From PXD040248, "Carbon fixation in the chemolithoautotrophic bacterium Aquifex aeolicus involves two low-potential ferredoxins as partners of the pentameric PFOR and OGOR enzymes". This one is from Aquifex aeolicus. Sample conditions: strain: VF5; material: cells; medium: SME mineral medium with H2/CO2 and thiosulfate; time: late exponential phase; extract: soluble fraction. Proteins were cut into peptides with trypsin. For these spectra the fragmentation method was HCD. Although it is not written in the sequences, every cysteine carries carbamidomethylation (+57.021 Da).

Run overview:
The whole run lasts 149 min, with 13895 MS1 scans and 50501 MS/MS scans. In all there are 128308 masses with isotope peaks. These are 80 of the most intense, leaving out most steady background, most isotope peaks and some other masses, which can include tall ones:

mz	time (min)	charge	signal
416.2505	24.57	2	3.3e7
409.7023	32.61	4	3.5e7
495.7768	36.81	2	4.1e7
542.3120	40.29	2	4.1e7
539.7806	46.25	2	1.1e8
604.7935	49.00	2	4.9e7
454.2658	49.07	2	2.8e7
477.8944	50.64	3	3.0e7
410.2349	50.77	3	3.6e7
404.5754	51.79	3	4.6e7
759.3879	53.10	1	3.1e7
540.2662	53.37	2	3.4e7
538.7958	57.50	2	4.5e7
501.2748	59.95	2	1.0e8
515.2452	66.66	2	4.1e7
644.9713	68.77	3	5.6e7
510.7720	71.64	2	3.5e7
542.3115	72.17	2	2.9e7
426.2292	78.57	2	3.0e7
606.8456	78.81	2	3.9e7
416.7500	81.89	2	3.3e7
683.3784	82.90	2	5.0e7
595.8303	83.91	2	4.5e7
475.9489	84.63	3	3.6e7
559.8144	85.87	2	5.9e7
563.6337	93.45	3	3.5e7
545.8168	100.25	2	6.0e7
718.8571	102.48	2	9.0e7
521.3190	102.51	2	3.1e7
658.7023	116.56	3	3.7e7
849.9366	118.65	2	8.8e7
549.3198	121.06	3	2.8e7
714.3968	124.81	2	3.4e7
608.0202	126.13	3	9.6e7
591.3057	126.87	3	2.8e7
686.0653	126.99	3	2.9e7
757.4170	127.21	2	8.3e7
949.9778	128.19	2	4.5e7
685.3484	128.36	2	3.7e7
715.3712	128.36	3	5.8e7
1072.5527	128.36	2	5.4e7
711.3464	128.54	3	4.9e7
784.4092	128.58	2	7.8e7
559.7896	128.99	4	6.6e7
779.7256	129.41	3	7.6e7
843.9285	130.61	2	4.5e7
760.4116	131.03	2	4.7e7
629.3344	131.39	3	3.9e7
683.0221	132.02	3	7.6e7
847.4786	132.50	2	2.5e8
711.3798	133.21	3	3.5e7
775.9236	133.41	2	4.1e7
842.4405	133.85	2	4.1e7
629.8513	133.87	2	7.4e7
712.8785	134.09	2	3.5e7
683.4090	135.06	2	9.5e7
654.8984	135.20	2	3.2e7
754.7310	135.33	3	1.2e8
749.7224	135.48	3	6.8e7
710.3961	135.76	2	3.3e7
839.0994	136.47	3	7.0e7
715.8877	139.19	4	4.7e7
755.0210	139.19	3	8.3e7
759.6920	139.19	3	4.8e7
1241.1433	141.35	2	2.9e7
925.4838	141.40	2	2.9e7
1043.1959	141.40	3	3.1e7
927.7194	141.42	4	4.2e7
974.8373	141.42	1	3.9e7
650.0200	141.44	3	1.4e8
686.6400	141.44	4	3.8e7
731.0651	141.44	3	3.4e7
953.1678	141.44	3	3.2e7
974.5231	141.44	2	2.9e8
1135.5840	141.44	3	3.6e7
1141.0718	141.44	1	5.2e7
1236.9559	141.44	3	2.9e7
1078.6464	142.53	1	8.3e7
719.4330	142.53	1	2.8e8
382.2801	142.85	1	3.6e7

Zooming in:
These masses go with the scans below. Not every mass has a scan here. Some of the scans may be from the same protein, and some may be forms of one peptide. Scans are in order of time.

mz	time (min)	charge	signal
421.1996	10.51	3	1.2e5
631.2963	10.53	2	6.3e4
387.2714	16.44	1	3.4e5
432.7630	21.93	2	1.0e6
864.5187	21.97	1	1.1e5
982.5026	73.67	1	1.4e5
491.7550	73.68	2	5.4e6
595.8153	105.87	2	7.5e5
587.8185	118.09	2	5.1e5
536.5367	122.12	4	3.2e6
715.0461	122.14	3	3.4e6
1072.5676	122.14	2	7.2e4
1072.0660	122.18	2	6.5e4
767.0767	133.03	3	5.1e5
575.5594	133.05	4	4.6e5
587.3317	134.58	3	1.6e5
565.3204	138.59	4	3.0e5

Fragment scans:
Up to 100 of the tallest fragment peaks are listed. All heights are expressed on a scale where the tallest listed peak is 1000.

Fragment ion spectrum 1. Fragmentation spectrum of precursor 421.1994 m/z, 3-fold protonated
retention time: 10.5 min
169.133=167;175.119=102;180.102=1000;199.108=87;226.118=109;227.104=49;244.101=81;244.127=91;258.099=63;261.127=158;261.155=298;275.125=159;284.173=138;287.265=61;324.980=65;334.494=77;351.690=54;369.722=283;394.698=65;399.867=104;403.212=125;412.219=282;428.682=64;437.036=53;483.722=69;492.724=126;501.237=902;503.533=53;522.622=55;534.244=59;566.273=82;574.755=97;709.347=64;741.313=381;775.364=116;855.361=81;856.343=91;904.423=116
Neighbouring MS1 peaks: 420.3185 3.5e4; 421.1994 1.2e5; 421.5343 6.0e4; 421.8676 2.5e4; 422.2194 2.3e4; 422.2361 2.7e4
Shortlist:
#1 LM[Oxidation]PEDRQDNK - 0.99
Protein: Uncharacterized protein (aq_199, O66578)
Fragment ions: y8++ = 501.24 | internal-PEDRQD = 741.31 | y2 = 261.16 | b2 = 261.13 | y8-NH3++ = 492.72 | y6 = 775.36 | precursor-CH4SO+++ = 399.87 | y9++ = 574.76 | y2-NH3 = 244.13 | y8+++ = 334.49

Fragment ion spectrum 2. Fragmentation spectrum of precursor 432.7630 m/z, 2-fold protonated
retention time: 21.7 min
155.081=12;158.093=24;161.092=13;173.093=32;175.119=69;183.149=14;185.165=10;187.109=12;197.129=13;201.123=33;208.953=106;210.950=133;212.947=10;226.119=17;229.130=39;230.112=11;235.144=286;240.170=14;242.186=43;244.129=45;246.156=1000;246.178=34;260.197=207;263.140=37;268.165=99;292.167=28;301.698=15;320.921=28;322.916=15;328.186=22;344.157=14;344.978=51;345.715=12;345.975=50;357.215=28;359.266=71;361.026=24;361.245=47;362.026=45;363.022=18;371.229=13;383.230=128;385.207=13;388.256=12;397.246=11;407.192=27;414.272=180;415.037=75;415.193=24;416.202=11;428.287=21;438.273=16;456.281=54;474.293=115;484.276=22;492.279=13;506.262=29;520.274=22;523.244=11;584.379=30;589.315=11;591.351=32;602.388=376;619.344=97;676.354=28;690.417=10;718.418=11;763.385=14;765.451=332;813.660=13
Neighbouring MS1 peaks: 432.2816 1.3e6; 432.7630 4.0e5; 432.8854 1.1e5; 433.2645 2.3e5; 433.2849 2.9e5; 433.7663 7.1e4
Shortlist:
#1 VYKDLVK - 0.99
Protein: Uncharacterized protein (aq_199, O66578)
Fragment ions: y5 = 602.39 | y6 = 765.45 | a2 = 235.14 | y6++ = 383.23 | y4 = 474.29 | b5 = 619.34 | y3 = 359.27 | y4-H2O = 456.28 | b2 = 263.14 | a5 = 591.35 | y5-H2O = 584.38 | b4 = 506.26 | internal-KDL = 357.22 | internal-YKD = 407.19 | internal-DLV = 328.19 | internal-YKDL = 520.27 | y5++ = 301.70 | b6 = 718.42 | a6 = 690.42

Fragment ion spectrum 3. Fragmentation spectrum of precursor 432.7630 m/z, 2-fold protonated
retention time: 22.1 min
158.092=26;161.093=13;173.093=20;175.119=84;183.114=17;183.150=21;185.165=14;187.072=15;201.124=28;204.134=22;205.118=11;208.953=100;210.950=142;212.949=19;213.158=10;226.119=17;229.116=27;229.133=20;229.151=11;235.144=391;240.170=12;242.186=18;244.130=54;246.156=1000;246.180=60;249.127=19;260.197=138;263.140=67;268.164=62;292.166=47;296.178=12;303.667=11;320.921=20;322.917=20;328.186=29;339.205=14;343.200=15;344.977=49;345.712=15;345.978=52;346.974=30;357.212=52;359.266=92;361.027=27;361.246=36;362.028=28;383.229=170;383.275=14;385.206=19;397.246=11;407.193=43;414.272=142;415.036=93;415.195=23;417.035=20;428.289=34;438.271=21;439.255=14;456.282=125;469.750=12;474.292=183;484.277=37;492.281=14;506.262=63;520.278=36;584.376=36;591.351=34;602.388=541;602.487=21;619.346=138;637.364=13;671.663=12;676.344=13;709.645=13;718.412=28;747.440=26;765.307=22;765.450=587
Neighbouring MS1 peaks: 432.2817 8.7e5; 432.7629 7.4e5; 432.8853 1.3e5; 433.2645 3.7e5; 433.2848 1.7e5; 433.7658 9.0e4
The same precursor as scan 2 and at about the same time. Recurring here: scan 2's b4, b5, b6, y3, y4, y5, y6 and y6++.
Shortlist:
#1 VYKDLVK - 0.99
Protein: Uncharacterized protein (aq_199, O66578)
Fragment ions: y6 = 765.45 | y5 = 602.39 | a2 = 235.14 | y4 = 474.29 | y6++ = 383.23 | b5 = 619.35 | y4-H2O = 456.28 | y3 = 359.27 | b2 = 263.14 | b4 = 506.26 | y2 = 246.18 | internal-KD = 244.13 | internal-KDL = 357.21 | internal-YK = 292.17 | internal-YKD = 407.19 | y5-H2O = 584.38 | internal-YKDL = 520.28 | a5 = 591.35 | internal-DLV = 328.19 | b6 = 718.41 | internal-DL-CO = 201.12 | internal-DL = 229.12 | y6-H2O = 747.44 | internal-LV-CO = 185.17 | internal-LV = 213.16

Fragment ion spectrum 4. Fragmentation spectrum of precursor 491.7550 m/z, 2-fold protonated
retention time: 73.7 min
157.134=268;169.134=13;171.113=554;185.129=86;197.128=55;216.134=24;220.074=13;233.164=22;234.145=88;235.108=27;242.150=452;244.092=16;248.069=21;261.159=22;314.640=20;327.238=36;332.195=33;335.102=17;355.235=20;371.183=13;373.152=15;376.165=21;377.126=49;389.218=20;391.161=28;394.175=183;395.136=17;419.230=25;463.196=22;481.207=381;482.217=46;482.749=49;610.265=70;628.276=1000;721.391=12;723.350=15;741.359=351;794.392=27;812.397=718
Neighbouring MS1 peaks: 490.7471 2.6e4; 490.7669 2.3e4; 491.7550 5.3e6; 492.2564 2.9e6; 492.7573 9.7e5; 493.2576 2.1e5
Shortlist:
#1 GIAIFSCSK - 0.99
Protein: Uncharacterized protein (aq_199, O66578)
Fragment ions: y5 = 628.28 | y7 = 812.40 | b2 = 171.11 | b3 = 242.15 | y4 = 481.21 | y6 = 741.36 | internal-IA-CO = 157.13 | y3 = 394.18 | y2 = 234.15 | internal-IA = 185.13 | y5-H2O = 610.27 | internal-FSC-H2O = 377.13 | precursor-H2O++ = 482.75 | a4 = 327.24 | internal-AIF = 332.20 | internal-FS = 235.11 | y7-H2O = 794.39 | internal-AIFS = 419.23 | y2-H2O = 216.13 | internal-IF = 261.16 | y4-H2O = 463.20 | internal-IF-CO = 233.16 | internal-SC = 248.07 | y3-H2O = 376.17 | y5++ = 314.64 | b4 = 355.24 | internal-FSC = 395.14 | internal-SCS = 335.10 | y6-H2O = 723.35 | y6++ = 371.18 | internal-SC-CO = 220.07

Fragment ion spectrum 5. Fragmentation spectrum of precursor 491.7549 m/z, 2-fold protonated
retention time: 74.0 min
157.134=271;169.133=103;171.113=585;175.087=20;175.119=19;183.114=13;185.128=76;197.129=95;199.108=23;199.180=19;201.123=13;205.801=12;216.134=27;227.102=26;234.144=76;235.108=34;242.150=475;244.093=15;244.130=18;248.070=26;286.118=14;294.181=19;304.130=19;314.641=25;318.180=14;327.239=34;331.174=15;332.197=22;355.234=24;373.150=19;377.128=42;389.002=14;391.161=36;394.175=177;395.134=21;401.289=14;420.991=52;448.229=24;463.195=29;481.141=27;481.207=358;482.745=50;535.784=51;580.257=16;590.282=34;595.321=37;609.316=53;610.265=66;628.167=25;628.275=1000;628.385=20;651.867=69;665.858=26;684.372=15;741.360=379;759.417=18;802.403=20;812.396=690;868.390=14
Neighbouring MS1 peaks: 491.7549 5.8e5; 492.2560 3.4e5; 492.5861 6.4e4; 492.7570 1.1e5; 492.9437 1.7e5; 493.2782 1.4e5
The same precursor as scan 4 and at about the same time. Shared peaks include that scan's b4, y2, y3, y4, y5, y5++, y6 and y7.
Shortlist:
#1 GIAIFSCSK - 0.99
Protein: Uncharacterized protein (aq_199, O66578)
Fragment ions: y5 = 628.28 | y7 = 812.40 | b2 = 171.11 | b3 = 242.15 | y6 = 741.36 | y4 = 481.21 | internal-IA-CO = 157.13 | y3 = 394.18 | y2 = 234.14 | internal-IA = 185.13 | y5-H2O = 610.27 | precursor-H2O++ = 482.75 | a4 = 327.24 | internal-FS = 235.11 | y4-H2O = 463.20 | y2-H2O = 216.13 | internal-SC = 248.07 | y5++ = 314.64 | b4 = 355.23 | internal-AIF = 332.20

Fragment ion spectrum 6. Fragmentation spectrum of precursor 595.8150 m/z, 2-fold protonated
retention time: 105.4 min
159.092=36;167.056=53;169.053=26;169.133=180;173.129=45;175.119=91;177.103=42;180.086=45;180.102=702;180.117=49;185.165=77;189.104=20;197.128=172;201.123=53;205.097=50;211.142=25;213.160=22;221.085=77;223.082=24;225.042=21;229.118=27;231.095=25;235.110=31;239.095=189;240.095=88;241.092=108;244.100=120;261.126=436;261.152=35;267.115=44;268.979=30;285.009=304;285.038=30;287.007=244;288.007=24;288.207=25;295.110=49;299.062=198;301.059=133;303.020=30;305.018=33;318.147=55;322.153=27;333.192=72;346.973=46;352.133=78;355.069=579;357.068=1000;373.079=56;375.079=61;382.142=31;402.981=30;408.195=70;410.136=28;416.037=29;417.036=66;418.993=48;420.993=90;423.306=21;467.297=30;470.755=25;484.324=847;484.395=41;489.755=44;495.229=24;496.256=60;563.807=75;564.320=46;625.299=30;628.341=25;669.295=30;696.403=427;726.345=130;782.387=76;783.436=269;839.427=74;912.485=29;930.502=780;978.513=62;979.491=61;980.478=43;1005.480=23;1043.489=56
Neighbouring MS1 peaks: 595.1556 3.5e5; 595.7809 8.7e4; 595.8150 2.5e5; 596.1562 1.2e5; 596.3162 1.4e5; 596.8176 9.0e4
Shortlist:
#1 LM[Oxidation]FSPDPLVR - 0.99
Protein: Uncharacterized protein (aq_199, O66578)
Fragment ions: y4 = 484.32 | y8 = 930.50 | b2 = 261.13 | y6 = 696.40 | y7 = 783.44 | b2-CH4SO = 197.13 | y1 = 175.12 | b3 = 408.20 | internal-M[Oxidation]FS = 382.14 | y4-NH3 = 467.30 | y8-H2O = 912.49 | b4 = 495.23

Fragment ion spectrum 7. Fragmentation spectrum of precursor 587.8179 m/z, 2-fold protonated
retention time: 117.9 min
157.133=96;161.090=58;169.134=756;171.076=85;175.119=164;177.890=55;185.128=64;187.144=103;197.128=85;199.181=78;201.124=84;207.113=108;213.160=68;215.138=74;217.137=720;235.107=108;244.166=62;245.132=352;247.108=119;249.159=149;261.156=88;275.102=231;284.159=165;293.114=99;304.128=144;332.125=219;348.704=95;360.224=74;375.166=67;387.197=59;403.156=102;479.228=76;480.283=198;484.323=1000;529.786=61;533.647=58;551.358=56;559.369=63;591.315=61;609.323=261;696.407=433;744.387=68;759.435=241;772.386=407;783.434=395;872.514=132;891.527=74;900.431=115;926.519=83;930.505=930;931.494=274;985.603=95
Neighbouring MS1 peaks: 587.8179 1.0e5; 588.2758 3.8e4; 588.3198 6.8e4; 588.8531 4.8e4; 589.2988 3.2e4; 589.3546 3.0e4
Against scan 6, this peptide measures about 15.99 Da lighter. Shared peaks include that scan's y1, y4, y6, y7 and y8. Shifted by that mass: that scan's b2 to 245.13, b4 to 479.23.
Shortlist:
#1 LMFSPDPLVR - 0.99
Protein: Uncharacterized protein (aq_199, O66578)
Fragment ions: y4 = 484.32 | y8 = 930.51 | a2 = 217.14 | y6 = 696.41 | y7 = 783.43 | b2 = 245.13 | y1 = 175.12 | internal-FS = 235.11 | internal-FS-CO = 207.11 | y6++ = 348.70 | b4 = 479.23 | internal-LV = 213.16

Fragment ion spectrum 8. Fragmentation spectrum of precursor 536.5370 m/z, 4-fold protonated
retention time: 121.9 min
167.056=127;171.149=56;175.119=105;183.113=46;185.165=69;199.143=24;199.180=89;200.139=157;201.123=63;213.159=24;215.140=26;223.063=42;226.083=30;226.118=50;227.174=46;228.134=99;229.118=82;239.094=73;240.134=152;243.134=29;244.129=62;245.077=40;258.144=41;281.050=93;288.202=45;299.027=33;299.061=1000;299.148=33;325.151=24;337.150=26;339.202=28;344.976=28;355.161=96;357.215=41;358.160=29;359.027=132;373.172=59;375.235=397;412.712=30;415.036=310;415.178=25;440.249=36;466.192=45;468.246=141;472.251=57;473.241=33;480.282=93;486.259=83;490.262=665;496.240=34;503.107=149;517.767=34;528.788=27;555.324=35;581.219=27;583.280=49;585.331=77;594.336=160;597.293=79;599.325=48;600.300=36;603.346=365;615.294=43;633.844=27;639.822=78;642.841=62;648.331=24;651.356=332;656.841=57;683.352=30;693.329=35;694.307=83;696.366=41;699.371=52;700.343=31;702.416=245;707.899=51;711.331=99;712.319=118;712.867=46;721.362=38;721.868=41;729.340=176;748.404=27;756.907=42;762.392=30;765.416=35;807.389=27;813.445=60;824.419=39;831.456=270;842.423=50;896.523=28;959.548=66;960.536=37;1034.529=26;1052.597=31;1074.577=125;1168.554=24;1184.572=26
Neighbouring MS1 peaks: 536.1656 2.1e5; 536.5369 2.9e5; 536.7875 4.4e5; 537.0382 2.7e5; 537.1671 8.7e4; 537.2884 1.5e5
Shortlist:
#1 EKDLENLNLDKEVLDSIR - 0.99
Protein: Uncharacterized protein (aq_199, O66578)
Fragment ions: y4 = 490.26 | y3 = 375.24 | y5 = 603.35 | y11++ = 651.36 | y7 = 831.46 | y6 = 702.42 | b6 = 729.34 | y10++ = 594.34 | internal-NL-CO = 200.14 | b2-H2O = 240.13 | b4-H2O = 468.25 | y9 = 1074.58 | b6-NH3 = 712.32 | y1 = 175.12 | internal-NL = 228.13 | b6-H2O = 711.33 | b3-H2O = 355.16 | y8++ = 480.28 | b4 = 486.26 | internal-DL = 229.12 | b5-H2O = 597.29 | y5-H2O = 585.33 | internal-VL-CO = 185.17 | y8 = 959.55 | internal-SI = 201.12 | y11-NH3++ = 642.84 | internal-KD = 244.13 | y7-H2O = 813.45 | b3 = 373.17 | y4-H2O = 472.25 | b11++ = 656.84 | y12++ = 707.90 | b7 = 842.42 | internal-SI-H2O = 183.11 | y2 = 288.20 | b5 = 615.29 | b12++ isotope = 721.87 | b2 = 258.14 | internal-KDL = 357.22 | b7-H2O = 824.42 | b12++ = 721.36 | b5-H2O++ = 299.15 | b7-H2O++ = 412.71 | internal-DLE = 358.16 | internal-LE = 243.13 | y9-H2O++ = 528.79 | internal-LE-CO = 215.14 | b10 = 1184.57 | b11-NH3++ = 648.33 | internal-VL = 213.16

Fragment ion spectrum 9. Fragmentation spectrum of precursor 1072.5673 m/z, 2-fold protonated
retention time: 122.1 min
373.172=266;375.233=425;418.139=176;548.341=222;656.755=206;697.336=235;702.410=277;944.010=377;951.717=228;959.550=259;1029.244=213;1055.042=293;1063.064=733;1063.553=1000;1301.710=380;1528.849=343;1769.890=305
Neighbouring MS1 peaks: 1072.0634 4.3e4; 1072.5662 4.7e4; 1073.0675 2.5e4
Shortlist:
#1 EKDLENLNLDKEVLDSIR selected as M+1 - 0.90
Protein: Uncharacterized protein (aq_199, O66578)
Fragment ions: precursor-NH3++ = 1063.55 | precursor-H2O++ = 1063.06 | y3 = 375.23 | y11 = 1301.71 | y13 = 1528.85 | y6 = 702.41 | b3 = 373.17 | y8 = 959.55

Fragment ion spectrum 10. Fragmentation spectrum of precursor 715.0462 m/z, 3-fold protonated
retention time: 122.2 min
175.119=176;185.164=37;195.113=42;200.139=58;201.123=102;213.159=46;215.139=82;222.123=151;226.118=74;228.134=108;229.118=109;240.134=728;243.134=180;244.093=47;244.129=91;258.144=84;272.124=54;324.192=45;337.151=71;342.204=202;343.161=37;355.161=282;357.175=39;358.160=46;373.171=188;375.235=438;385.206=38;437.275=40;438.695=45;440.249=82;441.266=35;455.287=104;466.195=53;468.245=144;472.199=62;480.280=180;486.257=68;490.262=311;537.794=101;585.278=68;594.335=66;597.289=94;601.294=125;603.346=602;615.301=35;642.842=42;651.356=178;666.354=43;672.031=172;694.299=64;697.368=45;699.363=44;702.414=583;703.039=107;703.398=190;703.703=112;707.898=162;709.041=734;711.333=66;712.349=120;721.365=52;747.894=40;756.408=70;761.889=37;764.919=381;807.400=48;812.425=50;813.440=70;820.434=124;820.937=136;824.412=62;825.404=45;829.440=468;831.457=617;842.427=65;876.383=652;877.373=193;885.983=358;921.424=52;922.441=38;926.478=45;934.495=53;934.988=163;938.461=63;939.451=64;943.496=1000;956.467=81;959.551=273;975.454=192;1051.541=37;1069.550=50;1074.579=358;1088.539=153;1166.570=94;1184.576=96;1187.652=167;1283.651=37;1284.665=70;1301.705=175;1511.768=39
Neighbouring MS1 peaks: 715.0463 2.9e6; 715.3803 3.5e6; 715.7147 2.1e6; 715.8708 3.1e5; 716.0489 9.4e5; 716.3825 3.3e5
Same neutral mass as scan 8, at another charge and at about the same time. The peaks in common include scan 8's y6, y7, y8, y8++, y9, y10++, y11++ and y12++.
Shortlist:
#1 EKDLENLNLDKEVLDSIR - 0.99
Protein: Uncharacterized protein (aq_199, O66578)
Fragment ions: y16++ = 943.50 | precursor-H2O+++ = 709.04 | b2-H2O = 240.13 | y7 = 831.46 | y5 = 603.35 | y6 = 702.41 | y14++ = 829.44 | y3 = 375.24 | y13++ = 764.92 | y15++ = 885.98 | y9 = 1074.58 | y4 = 490.26 | b3-H2O = 355.16 | y8 = 959.55 | internal-EVL = 342.20 | b3 = 373.17 | y8++ = 480.28 | internal-LE = 243.13 | y11++ = 651.36 | y1 = 175.12 | y11 = 1301.71 | y17+++ = 672.03 | y10 = 1187.65 | y16-NH3++ = 934.99 | y12++ = 707.90 | b4-H2O = 468.25 | y14-H2O++ isotope = 820.94 | y14-H2O++ = 820.43 | internal-DL = 229.12 | internal-NL = 228.13 | internal-SI = 201.12 | y9++ = 537.79 | b10 = 1184.58 | b5-H2O = 597.29 | b10-H2O = 1166.57 | internal-KD = 244.13 | b2 = 258.14 | internal-LE-CO = 215.14 | b8 = 956.47 | y13-NH3++ = 756.41 | y7-H2O = 813.44 | b4 = 486.26 | y10++ = 594.34 | b6-H2O = 711.33 | b7 = 842.43 | b8-H2O = 938.46 | b7-H2O = 824.41 | internal-NL-CO = 200.14 | y16-H2O++ = 934.50 | b12++ = 721.37 | b9 = 1069.55 | internal-EN = 244.09 | internal-DLE = 358.16 | internal-VL = 213.16 | internal-EVL-H2O = 324.19 | b7-NH3 = 825.40 | y11-NH3++ = 642.84 | internal-LEN = 357.18 | b9-H2O = 1051.54 | b13-H2O++ = 761.89 | internal-VL-CO = 185.16 | internal-NLD = 343.16 | b5 = 615.30

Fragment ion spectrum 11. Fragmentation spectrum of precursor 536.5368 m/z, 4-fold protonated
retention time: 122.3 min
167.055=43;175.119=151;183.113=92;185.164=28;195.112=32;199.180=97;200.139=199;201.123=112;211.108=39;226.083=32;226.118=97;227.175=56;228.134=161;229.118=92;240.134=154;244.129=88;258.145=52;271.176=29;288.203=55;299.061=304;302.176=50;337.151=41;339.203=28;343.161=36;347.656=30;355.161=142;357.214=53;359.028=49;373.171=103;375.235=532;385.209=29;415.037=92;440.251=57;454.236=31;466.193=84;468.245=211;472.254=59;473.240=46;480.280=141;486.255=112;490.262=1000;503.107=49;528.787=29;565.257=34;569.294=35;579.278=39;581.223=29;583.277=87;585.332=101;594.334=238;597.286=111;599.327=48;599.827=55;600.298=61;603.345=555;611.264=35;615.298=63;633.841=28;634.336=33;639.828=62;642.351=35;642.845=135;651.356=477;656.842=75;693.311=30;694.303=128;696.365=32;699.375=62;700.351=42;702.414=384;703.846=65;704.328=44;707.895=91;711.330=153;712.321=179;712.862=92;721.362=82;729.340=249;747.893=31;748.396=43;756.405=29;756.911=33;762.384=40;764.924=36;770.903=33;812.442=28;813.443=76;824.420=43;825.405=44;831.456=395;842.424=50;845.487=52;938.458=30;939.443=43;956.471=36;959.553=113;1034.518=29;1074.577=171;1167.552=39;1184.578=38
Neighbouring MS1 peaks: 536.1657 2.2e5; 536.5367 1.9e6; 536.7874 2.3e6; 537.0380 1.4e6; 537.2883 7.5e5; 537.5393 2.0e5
Same precursor as scan 8 and at about the same time. The peaks in common include that scan's y6, y7, y8, y8++, y9, y10++, y11++ and y12++.
Shortlist:
#1 EKDLENLNLDKEVLDSIR - 0.99
Protein: Uncharacterized protein (aq_199, O66578)
Fragment ions: y4 = 490.26 | y5 = 603.35 | y3 = 375.24 | y11++ = 651.36 | y7 = 831.46 | y6 = 702.41 | b6 = 729.34 | y10++ = 594.33 | b4-H2O = 468.25 | internal-NL-CO = 200.14 | b6-NH3 = 712.32 | y9 = 1074.58 | internal-NL = 228.13 | b2-H2O = 240.13 | b6-H2O = 711.33 | y1 = 175.12 | b3-H2O = 355.16 | y8++ = 480.28 | y11-NH3++ = 642.85 | y8 = 959.55 | internal-SI = 201.12 | b4 = 486.26 | b5-H2O = 597.29 | b3 = 373.17 | y5-H2O = 585.33 | internal-SI-H2O = 183.11 | internal-DL = 229.12 | y12++ = 707.90 | internal-KD = 244.13 | b12++ = 721.36 | y7-H2O = 813.44 | b11++ = 656.84 | b5 = 615.30 | y4-H2O = 472.25 | y2 = 288.20 | internal-KDL = 357.21 | b2 = 258.15 | b7 = 842.42 | y5++ = 302.18 | y4-NH3 = 473.24 | b7-NH3 = 825.41 | b7-H2O = 824.42 | b8-NH3 = 939.44 | b13-NH3++ = 762.38 | b10-NH3 = 1167.55 | b10 = 1184.58 | internal-NLD = 343.16 | b8 = 956.47 | y13++ = 764.92 | y11-H2O++ = 642.35 | y13-NH3++ isotope = 756.91 | b13++ = 770.90 | b8-H2O = 938.46 | y2-NH3 = 271.18 | y13-NH3++ = 756.41 | y9-H2O++ = 528.79

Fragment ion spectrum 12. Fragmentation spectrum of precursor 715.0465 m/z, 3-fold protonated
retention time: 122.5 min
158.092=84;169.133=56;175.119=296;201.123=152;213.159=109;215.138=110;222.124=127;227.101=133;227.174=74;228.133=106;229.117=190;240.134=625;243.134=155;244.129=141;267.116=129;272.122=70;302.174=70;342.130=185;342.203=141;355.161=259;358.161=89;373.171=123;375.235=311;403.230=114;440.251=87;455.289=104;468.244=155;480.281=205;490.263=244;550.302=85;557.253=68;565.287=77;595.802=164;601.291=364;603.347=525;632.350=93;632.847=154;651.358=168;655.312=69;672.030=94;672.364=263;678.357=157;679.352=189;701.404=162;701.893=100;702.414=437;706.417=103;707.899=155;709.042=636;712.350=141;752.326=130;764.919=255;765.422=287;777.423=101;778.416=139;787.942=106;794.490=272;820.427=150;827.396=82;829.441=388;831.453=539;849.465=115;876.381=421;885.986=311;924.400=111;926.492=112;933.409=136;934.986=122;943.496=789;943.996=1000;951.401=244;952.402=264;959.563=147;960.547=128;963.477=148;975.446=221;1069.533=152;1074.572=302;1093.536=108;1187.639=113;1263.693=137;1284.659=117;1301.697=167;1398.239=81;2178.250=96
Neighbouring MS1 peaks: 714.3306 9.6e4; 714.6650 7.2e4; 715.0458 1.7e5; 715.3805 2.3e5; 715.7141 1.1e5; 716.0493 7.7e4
Same neutral mass as scan 11, at another charge and at about the same time. Shared peaks include scan 11's y6, y7, y8, y8++, y9, y11++, y12++ and y13++.
Shortlist:
#1 EKDLENLNLDKEVLDSIR - 0.99
Protein: Uncharacterized protein (aq_199, O66578)
Fragment ions: y16++ isotope = 944.00 | y16++ = 943.50 | precursor-H2O+++ = 709.04 | b2-H2O = 240.13 | y7 = 831.45 | y5 = 603.35 | y6 = 702.41 | y14++ = 829.44 | y3 = 375.24 | y15++ = 885.99 | y9 = 1074.57 | y1 = 175.12 | y13++ isotope = 765.42 | b3-H2O = 355.16 | y13++ = 764.92 | y4 = 490.26 | y8++ = 480.28 | internal-DL = 229.12 | y11++ = 651.36 | y11 = 1301.70 | b4-H2O = 468.24 | internal-LE = 243.13 | y12++ = 707.90 | internal-SI = 201.12 | y14-H2O++ = 820.43 | y8 = 959.56 | b12-H2O++ = 712.35 | internal-KD = 244.13 | internal-EVL = 342.20 | b3 = 373.17 | y16-NH3++ = 934.99 | y11-NH3 = 1284.66 | internal-LE-CO = 215.14 | internal-VL = 213.16 | internal-NL = 228.13 | y17+++ = 672.03 | internal-DLE = 358.16 | y1-NH3 = 158.09 | y5++ = 302.17
Likely co-fragmented peptide: EACRETGFPEDAVQFIDR (3+), giving y3 = 403.23 | y4 = 550.30 | y5 = 678.36 | y6 = 777.42 | b8 = 951.40

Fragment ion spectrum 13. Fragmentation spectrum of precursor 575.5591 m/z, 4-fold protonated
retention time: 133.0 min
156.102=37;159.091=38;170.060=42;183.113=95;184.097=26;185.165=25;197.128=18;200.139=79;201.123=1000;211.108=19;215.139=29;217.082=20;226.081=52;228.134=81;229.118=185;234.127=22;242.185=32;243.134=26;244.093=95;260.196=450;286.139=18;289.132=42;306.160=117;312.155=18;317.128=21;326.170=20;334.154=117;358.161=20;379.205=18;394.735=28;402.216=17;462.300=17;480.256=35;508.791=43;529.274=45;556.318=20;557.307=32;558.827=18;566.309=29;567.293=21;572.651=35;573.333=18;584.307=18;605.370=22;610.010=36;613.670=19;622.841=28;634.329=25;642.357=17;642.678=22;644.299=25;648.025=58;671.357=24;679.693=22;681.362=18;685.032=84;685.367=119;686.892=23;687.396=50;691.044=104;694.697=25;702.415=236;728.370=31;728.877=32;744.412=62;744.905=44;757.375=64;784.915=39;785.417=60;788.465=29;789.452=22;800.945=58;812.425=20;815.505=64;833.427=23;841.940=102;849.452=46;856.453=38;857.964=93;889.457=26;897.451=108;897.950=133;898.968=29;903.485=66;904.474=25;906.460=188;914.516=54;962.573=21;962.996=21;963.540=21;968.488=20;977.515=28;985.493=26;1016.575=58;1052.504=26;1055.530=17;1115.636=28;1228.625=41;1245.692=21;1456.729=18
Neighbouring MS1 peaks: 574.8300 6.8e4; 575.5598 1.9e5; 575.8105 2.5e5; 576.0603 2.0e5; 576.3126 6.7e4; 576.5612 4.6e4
Shortlist:
#1 DLENLNLDKEVLDSIRGDIK - 0.99
Protein: Uncharacterized protein (aq_199, O66578)
Fragment ions: a2 = 201.12 | y2 = 260.20 | b2 = 229.12 | y18+++ = 691.04 | internal-EN = 244.09 | y15++ = 857.96 | internal-NL = 228.13 | internal-NL-CO = 200.14 | y8 = 903.49 | y13++ = 744.41 | y14++ = 800.95 | y17+++ = 648.03 | y9 = 1016.58 | y16++ = 914.52 | internal-EN-H2O = 226.08 | y15-NH3++ = 849.45 | y9++ = 508.79 | b15++ = 856.45 | y16+++ = 610.01 | y2-H2O = 242.19 | internal-LE-CO = 215.14 | y7 = 788.47 | y11++ = 622.84 | y7++ = 394.74 | y10 = 1115.64 | internal-LE = 243.13 | y12++ = 686.89 | b17++ = 963.00 | b3 = 358.16 | b7 = 812.43 | b2-H2O = 211.11 | internal-GDI = 286.14 | b9 = 1055.53
Likely co-fragmented peptide: WFIPPTFIK (2+), giving b2 = 334.15 | y5 = 605.37 | y6 = 702.42 | y7 = 815.51 | b7 = 889.46 | y8 = 962.57

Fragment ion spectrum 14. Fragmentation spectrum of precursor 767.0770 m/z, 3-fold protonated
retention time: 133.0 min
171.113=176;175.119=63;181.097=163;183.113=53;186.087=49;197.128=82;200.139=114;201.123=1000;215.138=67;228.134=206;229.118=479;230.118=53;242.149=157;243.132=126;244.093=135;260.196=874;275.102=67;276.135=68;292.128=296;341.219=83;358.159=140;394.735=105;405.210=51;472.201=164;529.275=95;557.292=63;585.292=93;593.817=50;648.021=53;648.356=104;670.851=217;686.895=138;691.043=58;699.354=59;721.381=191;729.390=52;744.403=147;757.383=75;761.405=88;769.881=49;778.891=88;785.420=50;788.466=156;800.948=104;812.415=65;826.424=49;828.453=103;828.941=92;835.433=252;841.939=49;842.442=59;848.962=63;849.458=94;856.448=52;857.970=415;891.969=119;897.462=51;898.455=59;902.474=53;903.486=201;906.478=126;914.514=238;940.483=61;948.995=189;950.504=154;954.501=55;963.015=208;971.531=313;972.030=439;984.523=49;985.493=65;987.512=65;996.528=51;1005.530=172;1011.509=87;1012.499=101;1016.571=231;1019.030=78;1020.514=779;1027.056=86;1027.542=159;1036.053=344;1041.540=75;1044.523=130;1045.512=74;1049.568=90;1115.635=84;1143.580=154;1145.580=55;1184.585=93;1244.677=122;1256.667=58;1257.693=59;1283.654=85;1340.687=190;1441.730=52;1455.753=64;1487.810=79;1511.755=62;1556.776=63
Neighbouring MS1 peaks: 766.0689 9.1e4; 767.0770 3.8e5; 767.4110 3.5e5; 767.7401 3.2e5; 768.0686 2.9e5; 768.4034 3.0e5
The same neutral mass as scan 13, at another charge and at about the same time. Recurring here: that scan's y10, y12++, y13++, y14++, y15++, y16++, y17+++ and y18+++.
Shortlist:
#1 DLENLNLDKEVLDSIRGDIK - 0.99
Protein: Uncharacterized protein (aq_199, O66578)
Fragment ions: a2 = 201.12 | y2 = 260.20 | b18++ = 1020.51 | b2 = 229.12 | y17++ isotope = 972.03 | y15++ = 857.97 | y18++ = 1036.05 | y17++ = 971.53 | y16++ = 914.51 | y9 = 1016.57 | b17++ = 963.02 | internal-NL = 228.13 | y8 = 903.49 | b4 = 472.20 | y18-NH3++ = 1027.54 | y7 = 788.47 | y13++ = 744.40 | b3 = 358.16 | y12++ = 686.90 | internal-EN = 244.09 | internal-LE = 243.13 | y11 = 1244.68 | internal-NL-CO = 200.14 | y7++ = 394.74 | y17+++ isotope = 648.36 | y14++ = 800.95 | y15-NH3++ = 849.46 | b10 = 1184.59 | b5 = 585.29 | precursor-NH3+++ = 761.41 | b18-H2O++ = 1011.51 | y18-H2O++ = 1027.06 | b11 = 1283.65 | y10 = 1115.64 | internal-LNL = 341.22 | y13 = 1487.81 | internal-LE-CO = 215.14 | b7 = 812.42 | a5 = 557.29 | y15-H2O++ = 848.96 | b13 = 1511.76 | y18+++ = 691.04 | b17-NH3++ = 954.50 | y17+++ = 648.02 | b15++ = 856.45
Likely co-fragmented peptide: YQINIIDTPGHVDFSVEVVR (3+), giving y1 = 175.12 | b2 = 292.13 | b3 = 405.21 | y9 = 1049.57 | y12 = 1340.69 | y14 = 1556.78

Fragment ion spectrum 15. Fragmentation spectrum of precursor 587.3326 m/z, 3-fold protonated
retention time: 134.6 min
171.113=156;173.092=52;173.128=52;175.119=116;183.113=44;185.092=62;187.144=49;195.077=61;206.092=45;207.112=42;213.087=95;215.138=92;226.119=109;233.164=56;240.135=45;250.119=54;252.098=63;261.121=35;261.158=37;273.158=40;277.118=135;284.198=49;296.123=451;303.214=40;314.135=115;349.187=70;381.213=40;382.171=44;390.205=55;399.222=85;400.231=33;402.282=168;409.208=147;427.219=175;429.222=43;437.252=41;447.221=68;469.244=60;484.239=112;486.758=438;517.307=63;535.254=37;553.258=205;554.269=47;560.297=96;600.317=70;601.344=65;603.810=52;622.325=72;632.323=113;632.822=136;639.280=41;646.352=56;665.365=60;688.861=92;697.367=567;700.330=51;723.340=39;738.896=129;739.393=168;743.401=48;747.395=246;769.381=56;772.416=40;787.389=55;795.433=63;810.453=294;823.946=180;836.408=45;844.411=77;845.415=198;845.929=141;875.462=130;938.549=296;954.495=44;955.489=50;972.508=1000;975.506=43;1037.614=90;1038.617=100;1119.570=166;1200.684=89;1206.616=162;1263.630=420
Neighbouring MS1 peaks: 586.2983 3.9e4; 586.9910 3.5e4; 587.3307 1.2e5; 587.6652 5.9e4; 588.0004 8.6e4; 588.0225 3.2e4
Shortlist:
#1 LGLFEYVKLPYVYR - 0.99
Protein: Uncharacterized protein (aq_199, O66578)
Fragment ions: y5 = 697.37 | y7 = 938.55 | y6 = 810.45 | y13++ = 823.95 | y11++ isotope = 739.39 | b2 = 171.11 | y11++ = 738.90 | y1 = 175.12 | y8 isotope = 1038.62 | y8 = 1037.61 | y9 = 1200.68 | y5++ = 349.19 | y4 = 600.32 | internal-GLFE = 447.22 | y12++ = 795.43 | y10++ = 665.37 | internal-LFE = 390.21 | b3 = 284.20 | y3 = 437.25

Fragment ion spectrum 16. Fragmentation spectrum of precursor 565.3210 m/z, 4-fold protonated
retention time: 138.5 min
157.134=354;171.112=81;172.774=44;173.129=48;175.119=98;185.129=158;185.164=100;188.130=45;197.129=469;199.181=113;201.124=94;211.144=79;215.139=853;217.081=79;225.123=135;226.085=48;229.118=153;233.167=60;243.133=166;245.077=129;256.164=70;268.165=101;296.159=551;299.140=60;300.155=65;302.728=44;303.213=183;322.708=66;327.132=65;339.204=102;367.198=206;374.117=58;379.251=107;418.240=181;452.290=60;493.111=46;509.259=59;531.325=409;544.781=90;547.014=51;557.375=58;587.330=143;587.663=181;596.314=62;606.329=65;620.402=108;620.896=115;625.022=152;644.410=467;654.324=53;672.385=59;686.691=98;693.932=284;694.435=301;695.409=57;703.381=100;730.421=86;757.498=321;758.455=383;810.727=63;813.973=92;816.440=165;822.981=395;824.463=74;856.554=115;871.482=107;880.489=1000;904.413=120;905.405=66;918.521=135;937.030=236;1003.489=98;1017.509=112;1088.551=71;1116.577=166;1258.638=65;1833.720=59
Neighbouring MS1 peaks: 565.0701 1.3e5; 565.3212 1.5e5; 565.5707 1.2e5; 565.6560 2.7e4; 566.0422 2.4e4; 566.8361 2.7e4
Shortlist:
#1 EIAAIDEEFGRVAVLLLDRK selected as M+1 - 0.99
Protein: Uncharacterized protein (aq_199, O66578)
Fragment ions: y15++ = 880.49 | a2 = 215.14 | b3-H2O = 296.16 | y5 = 644.41 | y4 = 531.33 | y14++ = 822.98 | y13++ = 758.46 | internal-IA-CO = 157.13 | y6 = 757.50 | y12++ isotope = 694.44 | y12++ = 693.93 | y16++ = 937.03 | b4-H2O = 367.20 | y2 = 303.21 | y15+++ isotope = 587.66 | y3 = 418.24 | b2 = 243.13 | internal-IA = 185.13 | internal-ID = 229.12 | y16+++ = 625.02 | y15+++ = 587.33 | b2-H2O = 225.12 | internal-DE = 245.08 | y7 = 856.55 | y11++ = 620.40 | y6++ = 379.25 | y15-H2O++ = 871.48 | internal-ID-CO = 201.12 | y14-H2O++ = 813.97 | internal-VA = 171.11 | internal-DE-CO = 217.08 | internal-IAA = 256.16 | y5++ = 322.71 | internal-AID = 300.16 | y18+++ = 672.39 | internal-DEE = 374.12

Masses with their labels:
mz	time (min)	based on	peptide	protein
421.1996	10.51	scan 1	LM[Oxidation]PEDRQDNK	Uncharacterized protein (O66578)
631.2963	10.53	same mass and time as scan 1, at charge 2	LM[Oxidation]PEDRQDNK	Uncharacterized protein (O66578)
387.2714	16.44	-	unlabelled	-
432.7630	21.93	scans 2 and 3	VYKDLVK	Uncharacterized protein (O66578)
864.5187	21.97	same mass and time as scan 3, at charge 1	VYKDLVK	Uncharacterized protein (O66578)
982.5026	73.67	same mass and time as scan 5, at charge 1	GIAIFSCSK	Uncharacterized protein (O66578)
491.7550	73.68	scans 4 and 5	GIAIFSCSK	Uncharacterized protein (O66578)
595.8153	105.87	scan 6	LM[Oxidation]FSPDPLVR	Uncharacterized protein (O66578)
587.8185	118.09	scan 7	LMFSPDPLVR	Uncharacterized protein (O66578)
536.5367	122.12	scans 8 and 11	EKDLENLNLDKEVLDSIR	Uncharacterized protein (O66578)
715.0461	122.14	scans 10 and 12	EKDLENLNLDKEVLDSIR	Uncharacterized protein (O66578)
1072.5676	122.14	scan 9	EKDLENLNLDKEVLDSIR selected as M+1	Uncharacterized protein (O66578)
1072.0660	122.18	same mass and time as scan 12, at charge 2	EKDLENLNLDKEVLDSIR	Uncharacterized protein (O66578)
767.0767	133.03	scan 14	DLENLNLDKEVLDSIRGDIK	Uncharacterized protein (O66578)
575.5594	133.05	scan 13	DLENLNLDKEVLDSIRGDIK	Uncharacterized protein (O66578)
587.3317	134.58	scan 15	LGLFEYVKLPYVYR	Uncharacterized protein (O66578)
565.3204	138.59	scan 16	EIAAIDEEFGRVAVLLLDRK selected as M+1	Uncharacterized protein (O66578)

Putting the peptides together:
- Scans 1, 2, 3, 4, 5, 6, 7, 8, 9, 10, 11, 12, 13, 14, 15 and 16: 8 peptides of Uncharacterized protein (aq_199, O66578). These scans cover residues 28-37, 41-47, 50-71, 88-110 and 113-142 of its 407 residues.